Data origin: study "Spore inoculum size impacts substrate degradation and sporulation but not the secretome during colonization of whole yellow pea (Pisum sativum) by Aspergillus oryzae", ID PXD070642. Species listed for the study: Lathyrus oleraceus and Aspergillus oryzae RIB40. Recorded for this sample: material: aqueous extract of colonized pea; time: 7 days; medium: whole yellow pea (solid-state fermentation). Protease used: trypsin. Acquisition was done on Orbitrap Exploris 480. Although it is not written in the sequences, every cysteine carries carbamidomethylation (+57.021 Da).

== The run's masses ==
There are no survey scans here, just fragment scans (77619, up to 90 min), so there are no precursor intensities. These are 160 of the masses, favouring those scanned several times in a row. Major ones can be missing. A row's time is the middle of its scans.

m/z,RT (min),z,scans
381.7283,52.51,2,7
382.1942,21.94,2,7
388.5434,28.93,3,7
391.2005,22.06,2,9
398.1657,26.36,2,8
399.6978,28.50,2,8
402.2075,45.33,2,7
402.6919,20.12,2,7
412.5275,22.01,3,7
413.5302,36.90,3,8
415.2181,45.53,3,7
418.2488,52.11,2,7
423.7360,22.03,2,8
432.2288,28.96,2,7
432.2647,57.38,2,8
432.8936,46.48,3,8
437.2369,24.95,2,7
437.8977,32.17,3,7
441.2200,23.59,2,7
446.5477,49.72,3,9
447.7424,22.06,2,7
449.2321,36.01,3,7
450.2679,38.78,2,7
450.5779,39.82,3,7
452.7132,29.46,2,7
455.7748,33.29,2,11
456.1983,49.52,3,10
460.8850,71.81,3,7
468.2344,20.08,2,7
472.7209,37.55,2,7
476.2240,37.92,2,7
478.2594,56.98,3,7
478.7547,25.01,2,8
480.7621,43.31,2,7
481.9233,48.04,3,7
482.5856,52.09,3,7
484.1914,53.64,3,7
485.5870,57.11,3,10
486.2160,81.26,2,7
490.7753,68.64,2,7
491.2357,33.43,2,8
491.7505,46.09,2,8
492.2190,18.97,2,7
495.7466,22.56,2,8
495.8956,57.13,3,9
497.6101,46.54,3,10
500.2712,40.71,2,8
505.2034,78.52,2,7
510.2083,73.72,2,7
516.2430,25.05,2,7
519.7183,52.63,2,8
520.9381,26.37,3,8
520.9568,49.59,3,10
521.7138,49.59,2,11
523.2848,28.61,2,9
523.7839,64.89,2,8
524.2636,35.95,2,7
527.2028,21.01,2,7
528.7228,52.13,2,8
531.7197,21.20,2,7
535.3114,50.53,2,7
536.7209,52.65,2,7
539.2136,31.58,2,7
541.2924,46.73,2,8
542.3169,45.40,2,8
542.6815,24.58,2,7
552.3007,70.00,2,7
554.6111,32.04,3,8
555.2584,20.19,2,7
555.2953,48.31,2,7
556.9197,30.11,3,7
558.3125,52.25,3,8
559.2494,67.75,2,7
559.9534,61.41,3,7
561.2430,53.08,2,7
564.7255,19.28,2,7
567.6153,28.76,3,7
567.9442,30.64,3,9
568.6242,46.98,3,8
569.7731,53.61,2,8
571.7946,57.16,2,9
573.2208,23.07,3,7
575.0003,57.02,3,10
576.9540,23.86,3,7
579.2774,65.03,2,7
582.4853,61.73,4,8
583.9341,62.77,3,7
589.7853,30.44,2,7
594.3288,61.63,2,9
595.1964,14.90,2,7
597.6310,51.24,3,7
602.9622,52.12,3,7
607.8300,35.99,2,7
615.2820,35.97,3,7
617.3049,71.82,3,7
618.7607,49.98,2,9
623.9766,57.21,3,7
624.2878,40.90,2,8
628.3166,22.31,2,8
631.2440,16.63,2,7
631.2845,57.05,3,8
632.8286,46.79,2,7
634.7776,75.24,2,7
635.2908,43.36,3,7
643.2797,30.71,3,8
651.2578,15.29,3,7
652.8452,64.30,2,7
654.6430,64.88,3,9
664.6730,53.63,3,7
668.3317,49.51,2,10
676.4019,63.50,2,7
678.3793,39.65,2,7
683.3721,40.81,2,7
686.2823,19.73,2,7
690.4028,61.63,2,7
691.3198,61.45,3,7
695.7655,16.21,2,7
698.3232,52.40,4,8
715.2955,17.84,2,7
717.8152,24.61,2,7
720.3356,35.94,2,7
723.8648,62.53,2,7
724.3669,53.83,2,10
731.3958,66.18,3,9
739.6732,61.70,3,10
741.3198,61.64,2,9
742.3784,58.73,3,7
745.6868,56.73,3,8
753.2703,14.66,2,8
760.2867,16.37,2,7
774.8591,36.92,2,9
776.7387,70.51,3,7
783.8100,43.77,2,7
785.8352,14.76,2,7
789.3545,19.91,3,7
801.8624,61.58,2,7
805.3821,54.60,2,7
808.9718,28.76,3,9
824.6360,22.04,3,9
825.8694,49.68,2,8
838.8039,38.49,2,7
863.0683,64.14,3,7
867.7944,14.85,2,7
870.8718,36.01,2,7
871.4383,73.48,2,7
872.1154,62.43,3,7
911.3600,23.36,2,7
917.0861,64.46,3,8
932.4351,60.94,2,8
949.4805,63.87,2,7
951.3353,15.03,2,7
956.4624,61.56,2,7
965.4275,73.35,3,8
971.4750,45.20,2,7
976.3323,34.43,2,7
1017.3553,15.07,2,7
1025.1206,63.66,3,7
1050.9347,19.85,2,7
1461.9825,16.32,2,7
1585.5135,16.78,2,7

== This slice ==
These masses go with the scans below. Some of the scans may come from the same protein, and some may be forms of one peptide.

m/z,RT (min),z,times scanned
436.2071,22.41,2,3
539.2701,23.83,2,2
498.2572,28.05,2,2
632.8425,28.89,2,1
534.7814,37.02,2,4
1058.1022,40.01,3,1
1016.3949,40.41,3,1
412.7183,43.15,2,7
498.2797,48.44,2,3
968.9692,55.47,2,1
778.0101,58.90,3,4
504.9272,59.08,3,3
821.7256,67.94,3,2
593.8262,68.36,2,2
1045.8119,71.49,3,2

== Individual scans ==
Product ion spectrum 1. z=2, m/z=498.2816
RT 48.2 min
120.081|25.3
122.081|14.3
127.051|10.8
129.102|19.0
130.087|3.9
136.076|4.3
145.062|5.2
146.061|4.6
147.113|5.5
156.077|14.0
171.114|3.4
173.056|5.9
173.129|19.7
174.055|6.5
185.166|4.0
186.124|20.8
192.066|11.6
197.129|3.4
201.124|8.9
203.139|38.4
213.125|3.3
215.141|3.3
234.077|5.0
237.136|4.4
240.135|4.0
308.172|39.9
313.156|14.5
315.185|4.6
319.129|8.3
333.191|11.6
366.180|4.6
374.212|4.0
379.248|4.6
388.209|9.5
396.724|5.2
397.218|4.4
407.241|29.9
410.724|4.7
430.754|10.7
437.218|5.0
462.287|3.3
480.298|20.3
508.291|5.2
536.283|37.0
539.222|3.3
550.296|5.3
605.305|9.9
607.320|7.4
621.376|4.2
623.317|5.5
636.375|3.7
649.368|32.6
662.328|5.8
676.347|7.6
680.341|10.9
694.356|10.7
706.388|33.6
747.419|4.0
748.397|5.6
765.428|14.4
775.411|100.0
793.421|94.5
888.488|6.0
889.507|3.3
Best hit: VAHVELGSLA, 99%
From: DNA, SC005 (AO090005000231, Q2USZ4)
Marked peaks: 127.05: int. GS-H2O, 145.06: int. GS, 171.11: b2, 173.13: int. SL-CO, 201.12: int. SL, 203.14: y2, 237.14: int. HV, 308.17: b3, 366.18: int. HVE, 379.25: a4, 388.21: b8-H2O²⁺, 397.22: b8²⁺, 407.24: b4, 437.22: int. AHVE, 508.29: a5, 536.28: b5, 621.38: a6, 649.37: b6, 706.39: b7, 765.43: a8, 775.41: b8-H2O, 793.42: b8, 888.49: b9-H2O

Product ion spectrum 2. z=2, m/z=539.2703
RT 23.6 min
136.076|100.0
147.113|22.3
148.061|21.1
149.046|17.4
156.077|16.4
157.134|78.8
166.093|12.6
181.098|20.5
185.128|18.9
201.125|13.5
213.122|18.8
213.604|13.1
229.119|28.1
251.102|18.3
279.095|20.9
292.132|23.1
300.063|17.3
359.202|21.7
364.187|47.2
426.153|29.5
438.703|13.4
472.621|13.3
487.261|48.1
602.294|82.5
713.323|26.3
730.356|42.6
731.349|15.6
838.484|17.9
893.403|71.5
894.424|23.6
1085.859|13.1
Best hit: AIYQDGAPSR, 99%
From: DNA, SC012 (AO090012000038, Q2UDT4)
Marked peaks: 136.08: Imm-Y, 157.13: a2, 185.13: b2, 359.20: y3, 438.70: y8-NH3²⁺, 487.26: y5, 602.29: y6, 713.32: y7-NH3, 730.36: y7, 893.40: y8

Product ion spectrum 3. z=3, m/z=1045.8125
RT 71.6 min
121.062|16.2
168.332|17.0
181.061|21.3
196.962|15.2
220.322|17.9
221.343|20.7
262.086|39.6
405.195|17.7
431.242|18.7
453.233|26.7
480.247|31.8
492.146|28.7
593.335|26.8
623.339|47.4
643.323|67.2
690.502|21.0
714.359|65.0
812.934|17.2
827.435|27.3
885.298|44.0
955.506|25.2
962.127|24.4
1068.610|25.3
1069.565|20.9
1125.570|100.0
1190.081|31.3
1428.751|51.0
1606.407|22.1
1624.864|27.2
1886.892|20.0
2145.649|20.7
Best hit: NM(ox)DDTYEPGATQGNPVTCVLQIAPDHFK via the M+1 peak, 90%
From: DNA, SC005 (AO090005000231, Q2USZ4)
Marked peaks: 262.09: b2, 431.24: y3, 492.15: b4, 643.32: y5, 714.36: y6, 812.93: y14²⁺, 827.44: y7, 885.30: b7, 955.51: y8, 1125.57: y21²⁺, 1190.08: y22²⁺, 1428.75: y12, 1624.86: y14

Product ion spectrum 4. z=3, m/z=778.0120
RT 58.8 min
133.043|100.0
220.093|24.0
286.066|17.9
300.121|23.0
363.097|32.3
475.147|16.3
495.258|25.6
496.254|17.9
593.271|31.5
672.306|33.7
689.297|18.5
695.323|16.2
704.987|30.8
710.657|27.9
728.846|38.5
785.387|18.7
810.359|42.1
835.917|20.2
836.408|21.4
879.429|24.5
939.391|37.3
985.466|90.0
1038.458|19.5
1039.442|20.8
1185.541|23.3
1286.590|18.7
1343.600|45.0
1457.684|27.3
Best hit: unassigned

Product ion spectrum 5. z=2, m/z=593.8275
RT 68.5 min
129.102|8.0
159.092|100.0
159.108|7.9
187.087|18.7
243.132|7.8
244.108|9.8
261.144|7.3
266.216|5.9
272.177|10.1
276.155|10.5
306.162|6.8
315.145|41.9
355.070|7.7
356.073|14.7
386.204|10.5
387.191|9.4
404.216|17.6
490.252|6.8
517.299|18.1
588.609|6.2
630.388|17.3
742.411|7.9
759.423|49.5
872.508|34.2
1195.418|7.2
Best hit: AGWIELIQEK, 99%
From: DNA, SC005 (AO090005000231, Q2USZ4)
Marked peaks: 129.10: y1-H2O, 159.09: Imm-W, 243.13: int. IE, 244.11: int. GW, 276.16: y2, 315.15: b3, 386.20: y3-H2O, 387.19: y3-NH3, 404.22: y3, 517.30: y4, 759.42: y6, 872.51: y7

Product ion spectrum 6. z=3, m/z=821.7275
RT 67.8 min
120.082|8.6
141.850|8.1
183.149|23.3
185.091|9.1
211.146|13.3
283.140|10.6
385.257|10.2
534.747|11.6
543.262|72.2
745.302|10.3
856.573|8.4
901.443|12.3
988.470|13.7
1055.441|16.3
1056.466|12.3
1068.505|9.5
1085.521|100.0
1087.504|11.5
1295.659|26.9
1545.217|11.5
Best hit: YFLDNDSAEIPIPSNQNCPLR, 90%
From: DNA, SC005 (AO090005000231, Q2USZ4)
Marked peaks: 120.08: Imm-F, 183.15: int. IP-CO, 211.15: int. IP, 283.14: a2, 385.26: y3, 534.75: y9-NH3²⁺, 543.26: y9²⁺, 901.44: y7, 988.47: y8, 1055.44: b9, 1068.51: y9-NH3, 1085.52: y9, 1295.66: y11

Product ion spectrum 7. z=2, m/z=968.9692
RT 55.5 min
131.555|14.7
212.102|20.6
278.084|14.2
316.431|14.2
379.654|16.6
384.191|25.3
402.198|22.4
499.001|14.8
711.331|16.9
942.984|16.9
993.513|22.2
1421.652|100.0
Best hit: ATQTLPGCNPAYLECIK via the M+1 peak, 60%
From: DNA, SC005 (AO090005000231, Q2USZ4), if the peptide is right
Marked peaks: 212.10: int. NP, 384.19: b4-H2O, 402.20: b4, 711.33: y12²⁺, 993.51: y8, 1421.65: y12

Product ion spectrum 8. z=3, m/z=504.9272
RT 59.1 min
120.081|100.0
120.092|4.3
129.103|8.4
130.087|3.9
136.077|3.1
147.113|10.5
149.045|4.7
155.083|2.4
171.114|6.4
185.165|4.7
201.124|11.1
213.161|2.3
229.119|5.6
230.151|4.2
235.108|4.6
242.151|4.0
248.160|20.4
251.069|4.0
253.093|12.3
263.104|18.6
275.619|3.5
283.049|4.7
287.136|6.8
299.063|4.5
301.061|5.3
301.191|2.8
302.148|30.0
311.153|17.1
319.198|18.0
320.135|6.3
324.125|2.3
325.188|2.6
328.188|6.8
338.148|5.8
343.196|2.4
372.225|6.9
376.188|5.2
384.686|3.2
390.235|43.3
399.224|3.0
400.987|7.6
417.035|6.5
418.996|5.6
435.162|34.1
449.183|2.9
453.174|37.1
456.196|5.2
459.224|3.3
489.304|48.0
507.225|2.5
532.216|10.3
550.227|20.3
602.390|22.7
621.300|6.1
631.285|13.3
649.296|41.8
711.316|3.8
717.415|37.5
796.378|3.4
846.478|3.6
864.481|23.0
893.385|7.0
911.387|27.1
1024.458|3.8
Best hit: EAHDPVFDIVAATK, 99%
From: DNA, SC005 (AO090005000231, Q2USZ4)
Marked peaks: 120.08: Imm-F, 129.10: y1-H2O, 130.09: y1-NH3, 147.11: y1, 171.11: int. VA, 185.17: int. IV-CO, 201.12: int. DI-CO, 213.16: int. IV, 229.12: int. DI, 230.15: y2-H2O, 235.11: int. FD-CO, 242.15: int. VAA, 248.16: y2, 253.09: int. HD, 263.10: int. FD, 275.62: b5²⁺, 301.19: y3-H2O, 319.20: y3, 320.14: b3-H2O, 328.19: int. DIV, 338.15: b3, 343.20: int. VAAT, 372.23: y4-H2O, 376.19: int. FDI, 390.24: y4, 399.22: int. DIVA, 435.16: b4-H2O, 453.17: b4, 456.20: b8²⁺, 459.22: int. DPVF, 489.30: y5, 532.22: b5-H2O, 550.23: b5, 602.39: y6, 621.30: a6, 631.29: b6-H2O, 649.30: b6, 717.42: y7, 796.38: b7, 846.48: y8-H2O, 864.48: y8, 893.39: b8-H2O, 911.39: b8, 1024.46: b9

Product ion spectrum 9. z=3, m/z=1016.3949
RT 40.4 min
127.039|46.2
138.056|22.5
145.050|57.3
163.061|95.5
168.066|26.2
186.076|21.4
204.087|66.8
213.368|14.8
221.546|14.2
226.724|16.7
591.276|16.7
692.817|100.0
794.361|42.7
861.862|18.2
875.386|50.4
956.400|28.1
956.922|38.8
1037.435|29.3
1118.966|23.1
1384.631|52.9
Best hit: no confident match

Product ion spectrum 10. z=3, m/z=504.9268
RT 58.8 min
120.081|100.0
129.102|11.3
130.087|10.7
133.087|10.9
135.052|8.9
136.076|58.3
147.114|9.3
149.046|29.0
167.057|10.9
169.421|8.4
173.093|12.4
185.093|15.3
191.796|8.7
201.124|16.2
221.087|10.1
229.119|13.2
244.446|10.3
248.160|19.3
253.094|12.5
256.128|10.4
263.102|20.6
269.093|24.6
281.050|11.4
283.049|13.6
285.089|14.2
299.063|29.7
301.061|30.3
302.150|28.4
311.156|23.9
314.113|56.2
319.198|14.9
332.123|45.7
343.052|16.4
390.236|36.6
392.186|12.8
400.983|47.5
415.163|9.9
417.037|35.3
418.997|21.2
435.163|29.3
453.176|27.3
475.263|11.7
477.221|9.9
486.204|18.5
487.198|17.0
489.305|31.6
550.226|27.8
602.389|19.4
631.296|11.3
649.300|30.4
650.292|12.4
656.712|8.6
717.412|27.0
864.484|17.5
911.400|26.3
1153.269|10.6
Same precursor as scan 8 and at about the same time. The peaks in common include scan 8's y1, y2, y3, y4, y5, y6, y7 and y8.
Best hit: EAHDPVFDIVAATK, 99%
From: DNA, SC005 (AO090005000231, Q2USZ4)
Marked peaks: 120.08: Imm-F, 129.10: y1-H2O, 130.09: y1-NH3, 147.11: y1, 173.09: a2, 248.16: y2, 319.20: y3, 390.24: y4, 435.16: b4-H2O, 453.18: b4, 489.31: y5, 550.23: b5, 602.39: y6, 649.30: b6, 717.41: y7, 864.48: y8, 911.40: b8

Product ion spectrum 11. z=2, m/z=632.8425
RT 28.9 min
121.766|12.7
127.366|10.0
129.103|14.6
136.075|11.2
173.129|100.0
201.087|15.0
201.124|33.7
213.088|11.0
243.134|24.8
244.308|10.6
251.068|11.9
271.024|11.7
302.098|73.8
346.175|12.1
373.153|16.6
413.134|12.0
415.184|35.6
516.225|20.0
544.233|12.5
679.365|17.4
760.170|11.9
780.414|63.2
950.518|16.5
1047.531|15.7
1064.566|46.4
Best hit: TVNGLTSSSVTAK, 90%
From: DNA, SC012 (AO090012000038, Q2UDT4)
Marked peaks: 129.10: y1-H2O, 173.13: a2, 201.12: b2, 679.37: y7, 780.41: y8, 950.52: y10, 1047.53: b11, 1064.57: y11

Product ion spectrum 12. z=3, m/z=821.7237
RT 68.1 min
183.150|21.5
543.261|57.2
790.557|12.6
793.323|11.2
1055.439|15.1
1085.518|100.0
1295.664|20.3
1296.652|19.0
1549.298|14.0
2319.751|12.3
Same precursor as scan 6 and at about the same time. Shared peaks include scan 6's b9, y9, y9²⁺ and y11.
Best hit: YFLDNDSAEIPIPSNQNCPLR, 60%
From: DNA, SC005 (AO090005000231, Q2USZ4), if the peptide is right
Marked peaks: 543.26: y9²⁺, 1055.44: b9, 1085.52: y9, 1295.66: y11

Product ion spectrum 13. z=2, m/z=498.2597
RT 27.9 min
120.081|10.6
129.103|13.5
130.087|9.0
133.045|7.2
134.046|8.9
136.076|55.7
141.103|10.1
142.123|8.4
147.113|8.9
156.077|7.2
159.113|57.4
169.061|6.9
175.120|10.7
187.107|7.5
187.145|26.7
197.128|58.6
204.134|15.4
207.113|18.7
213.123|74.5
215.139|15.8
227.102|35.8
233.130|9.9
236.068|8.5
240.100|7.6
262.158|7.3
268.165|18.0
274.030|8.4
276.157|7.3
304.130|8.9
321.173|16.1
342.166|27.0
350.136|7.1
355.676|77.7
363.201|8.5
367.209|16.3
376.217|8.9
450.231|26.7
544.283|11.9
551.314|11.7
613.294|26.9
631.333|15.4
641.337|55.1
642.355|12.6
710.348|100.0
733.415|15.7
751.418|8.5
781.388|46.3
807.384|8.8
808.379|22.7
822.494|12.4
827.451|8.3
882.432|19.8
Best hit: LTAPYSTSR, 99%
From: DNA, SC012 (AO090012000038, Q2UDT4)
Marked peaks: 136.08: Imm-Y, 175.12: y1, 187.15: a2, 197.13: b2-H2O, 215.14: b2, 268.17: b3-H2O, 355.68: y6²⁺, 363.20: y3, 450.23: y4, 613.29: y5, 710.35: y6, 781.39: y7, 882.43: y8

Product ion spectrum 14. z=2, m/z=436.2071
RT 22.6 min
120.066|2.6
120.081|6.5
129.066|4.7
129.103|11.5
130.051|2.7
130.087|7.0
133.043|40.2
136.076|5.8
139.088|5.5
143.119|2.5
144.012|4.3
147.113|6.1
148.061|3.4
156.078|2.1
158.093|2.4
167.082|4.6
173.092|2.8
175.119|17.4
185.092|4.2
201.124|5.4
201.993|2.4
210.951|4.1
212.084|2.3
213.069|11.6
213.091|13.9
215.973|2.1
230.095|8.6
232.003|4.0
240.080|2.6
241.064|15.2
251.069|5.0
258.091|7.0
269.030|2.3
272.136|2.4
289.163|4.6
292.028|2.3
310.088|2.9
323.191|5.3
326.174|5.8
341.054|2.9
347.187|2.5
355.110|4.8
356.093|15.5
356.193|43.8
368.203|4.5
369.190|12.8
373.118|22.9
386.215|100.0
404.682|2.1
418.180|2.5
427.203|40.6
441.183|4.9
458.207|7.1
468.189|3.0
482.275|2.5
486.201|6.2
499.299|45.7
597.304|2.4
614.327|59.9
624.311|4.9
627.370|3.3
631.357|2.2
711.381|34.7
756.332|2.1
Best hit: CPDIPNR, 99%
From: DNA, SC005 (AO090005000231, Q2USZ4)
Marked peaks: 133.04: a1, 158.09: y1-NH3, 175.12: y1, 230.10: a2, 240.08: b2-H2O, 258.09: b2, 272.14: y2-NH3, 289.16: y2, 326.17: int. PDI, 347.19: y6-H2O²⁺, 355.11: b3-H2O, 356.19: y6²⁺, 368.20: y3-H2O, 369.19: y3-NH3, 373.12: b3, 386.22: y3, 427.20: prec-H2O²⁺, 458.21: a4, 468.19: b4-H2O, 482.28: y4-NH3, 486.20: b4, 499.30: y4, 597.30: y5-NH3, 614.33: y5, 711.38: y6

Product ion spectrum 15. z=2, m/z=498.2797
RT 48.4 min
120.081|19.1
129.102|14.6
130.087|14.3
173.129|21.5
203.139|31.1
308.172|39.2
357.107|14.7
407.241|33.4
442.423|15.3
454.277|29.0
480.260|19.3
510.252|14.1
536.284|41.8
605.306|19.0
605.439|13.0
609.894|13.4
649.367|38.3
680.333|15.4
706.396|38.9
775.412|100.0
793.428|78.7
Same precursor as scan 1 and at about the same time. Recurring here: scan 1's b3, b4, b5, b6, b7, b8 and y2.
Best hit: VAHVELGSLA, 99%
From: DNA, SC005 (AO090005000231, Q2USZ4)
Marked peaks: 203.14: y2, 308.17: b3, 407.24: b4, 536.28: b5, 649.37: b6, 706.40: b7, 775.41: b8-H2O, 793.43: b8

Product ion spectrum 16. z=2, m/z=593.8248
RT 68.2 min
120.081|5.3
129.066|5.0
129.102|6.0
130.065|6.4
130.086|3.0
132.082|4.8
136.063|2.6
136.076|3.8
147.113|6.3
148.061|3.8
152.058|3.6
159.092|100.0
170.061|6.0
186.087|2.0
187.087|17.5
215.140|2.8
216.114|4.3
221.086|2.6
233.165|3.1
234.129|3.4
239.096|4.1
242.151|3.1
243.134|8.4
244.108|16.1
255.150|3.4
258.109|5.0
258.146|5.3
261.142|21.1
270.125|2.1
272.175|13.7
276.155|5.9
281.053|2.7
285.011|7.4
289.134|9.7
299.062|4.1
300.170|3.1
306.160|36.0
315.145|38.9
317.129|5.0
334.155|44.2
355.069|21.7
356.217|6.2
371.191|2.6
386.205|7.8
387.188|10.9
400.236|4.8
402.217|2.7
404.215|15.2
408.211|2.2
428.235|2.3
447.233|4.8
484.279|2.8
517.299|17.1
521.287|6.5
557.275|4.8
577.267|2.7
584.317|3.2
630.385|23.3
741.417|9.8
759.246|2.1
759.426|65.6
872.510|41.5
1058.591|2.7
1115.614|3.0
Same precursor as scan 5 and at about the same time. Recurring here: that scan's b3, y2, y3, y4, y6 and y7.
Best hit: AGWIELIQEK, 99%
From: DNA, SC005 (AO090005000231, Q2USZ4)
Marked peaks: 129.07: b2, 129.10: y1-H2O, 130.09: y1-NH3, 147.11: y1, 159.09: Imm-W, 215.14: int. IE-CO, 216.11: int. GW-CO, 242.15: int. IQ, 243.13: int. IE, 244.11: int. GW, 258.11: int. QE, 258.15: y2-H2O, 272.18: int. WI-CO, 276.16: y2, 300.17: int. WI, 315.15: b3, 356.22: int. IEL, 371.19: int. IQE, 386.21: y3-H2O, 387.19: y3-NH3, 400.24: a4, 404.22: y3, 428.24: b4, 484.28: int. ELIQ, 517.30: y4, 521.29: y8-NH3²⁺, 557.28: b5, 630.39: y5, 741.42: y6-H2O, 759.43: y6, 872.51: y7, 1058.59: y8, 1115.61: y9

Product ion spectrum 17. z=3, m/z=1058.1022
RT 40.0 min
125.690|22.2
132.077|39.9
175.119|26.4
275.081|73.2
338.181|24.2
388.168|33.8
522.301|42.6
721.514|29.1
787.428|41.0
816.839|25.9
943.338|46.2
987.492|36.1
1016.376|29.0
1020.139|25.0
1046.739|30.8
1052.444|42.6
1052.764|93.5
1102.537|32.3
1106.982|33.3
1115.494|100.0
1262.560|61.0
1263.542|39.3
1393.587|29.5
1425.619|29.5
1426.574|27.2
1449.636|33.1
Best hit: unknown

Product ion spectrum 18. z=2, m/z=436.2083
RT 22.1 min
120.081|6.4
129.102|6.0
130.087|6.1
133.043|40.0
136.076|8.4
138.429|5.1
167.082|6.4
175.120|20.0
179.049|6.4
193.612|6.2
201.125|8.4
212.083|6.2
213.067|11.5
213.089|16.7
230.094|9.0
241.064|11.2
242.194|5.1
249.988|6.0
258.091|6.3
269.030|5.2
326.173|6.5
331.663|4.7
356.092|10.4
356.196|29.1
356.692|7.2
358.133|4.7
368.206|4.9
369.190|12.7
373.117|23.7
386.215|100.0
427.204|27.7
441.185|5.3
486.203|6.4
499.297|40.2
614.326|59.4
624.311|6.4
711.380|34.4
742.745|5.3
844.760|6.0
Same precursor as scan 14. Recurring here: scan 14's b3, b4, y1, y3, y4, y5, y6 and y6²⁺.
Best hit: CPDIPNR, 99%
From: DNA, SC005 (AO090005000231, Q2USZ4)
Marked peaks: 133.04: a1, 175.12: y1, 213.09: int. PD, 230.09: a2, 258.09: b2, 326.17: int. PDI, 356.20: y6²⁺, 368.21: y3-H2O, 369.19: y3-NH3, 373.12: b3, 386.22: y3, 427.20: prec-H2O²⁺, 486.20: b4, 499.30: y4, 614.33: y5, 711.38: y6

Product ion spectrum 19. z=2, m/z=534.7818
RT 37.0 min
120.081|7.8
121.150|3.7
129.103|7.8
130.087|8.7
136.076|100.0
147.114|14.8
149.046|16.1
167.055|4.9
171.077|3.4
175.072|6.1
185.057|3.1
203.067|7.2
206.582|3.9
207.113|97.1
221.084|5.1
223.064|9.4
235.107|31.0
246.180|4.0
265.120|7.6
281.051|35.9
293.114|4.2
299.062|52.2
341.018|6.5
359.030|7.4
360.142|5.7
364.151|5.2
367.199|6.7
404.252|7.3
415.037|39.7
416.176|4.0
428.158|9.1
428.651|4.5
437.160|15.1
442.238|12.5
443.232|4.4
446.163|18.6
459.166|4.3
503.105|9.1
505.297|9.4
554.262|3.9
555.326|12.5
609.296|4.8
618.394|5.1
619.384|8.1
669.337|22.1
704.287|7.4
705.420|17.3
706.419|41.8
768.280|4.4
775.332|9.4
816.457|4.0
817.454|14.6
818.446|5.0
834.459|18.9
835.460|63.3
Best hit: SFESKETLK, 55%
From: F-box domain-containing protein (KIW84_065764, A0A9D5ACX4, Pisum sativum), if the peptide is right
Marked peaks: 120.08: Imm-F, 129.10: y1-H2O, 130.09: y1-NH3, 147.11: y1, 207.11: a2, 235.11: b2, 364.15: b3, 618.39: y5, 705.42: y6, 816.46: y7-H2O, 834.46: y7

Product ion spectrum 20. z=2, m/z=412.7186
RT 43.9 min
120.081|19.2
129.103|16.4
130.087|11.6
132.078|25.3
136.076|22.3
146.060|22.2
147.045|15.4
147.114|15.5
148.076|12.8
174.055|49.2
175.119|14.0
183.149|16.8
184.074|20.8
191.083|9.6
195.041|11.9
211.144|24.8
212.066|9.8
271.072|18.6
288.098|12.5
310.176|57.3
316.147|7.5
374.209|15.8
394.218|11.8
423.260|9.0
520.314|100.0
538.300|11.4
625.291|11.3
Best hit: no confident match

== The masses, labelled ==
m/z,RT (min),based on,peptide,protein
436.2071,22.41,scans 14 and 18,CPDIPNR,"DNA, SC005 (Q2USZ4)"
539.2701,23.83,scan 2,AIYQDGAPSR,"DNA, SC012 (Q2UDT4)"
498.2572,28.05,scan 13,LTAPYSTSR,"DNA, SC012 (Q2UDT4)"
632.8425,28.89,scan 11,TVNGLTSSSVTAK,"DNA, SC012 (Q2UDT4)"
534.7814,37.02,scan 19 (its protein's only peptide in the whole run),SFESKETLK (uncertain),"F-box domain-containing protein (A0A9D5ACX4), if the peptide is right (rests on one peptide)"
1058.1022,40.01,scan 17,no label,-
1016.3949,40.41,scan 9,no label,-
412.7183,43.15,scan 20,no label,-
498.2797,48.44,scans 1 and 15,VAHVELGSLA,"DNA, SC005 (Q2USZ4)"
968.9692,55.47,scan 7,ATQTLPGCNPAYLECIK via the M+1 peak (uncertain),"DNA, SC005 (Q2USZ4), if the peptide is right"
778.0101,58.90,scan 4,no label,-
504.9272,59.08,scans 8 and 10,EAHDPVFDIVAATK,"DNA, SC005 (Q2USZ4)"
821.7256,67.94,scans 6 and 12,YFLDNDSAEIPIPSNQNCPLR,"DNA, SC005 (Q2USZ4)"
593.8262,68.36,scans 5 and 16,AGWIELIQEK,"DNA, SC005 (Q2USZ4)"
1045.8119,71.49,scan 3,NM(ox)DDTYEPGATQGNPVTCVLQIAPDHFK via the M+1 peak,"DNA, SC005 (Q2USZ4)"

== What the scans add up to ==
- Scans 1, 3, 5, 6, 8, 10, 14, 15, 16 and 18: 6 peptides of DNA, SC005 (AO090005000231, Q2USZ4). These scans cover residues 17-33, 40-53, 71-119 and 124-133 of its 133 residues. Scans 7 and 12 may belong here too.
- Scans 2, 11 and 13: 3 peptides of DNA, SC012 (AO090012000038, Q2UDT4). These scans cover residues 37-46, 66-78 and 80-88 of its 139 residues.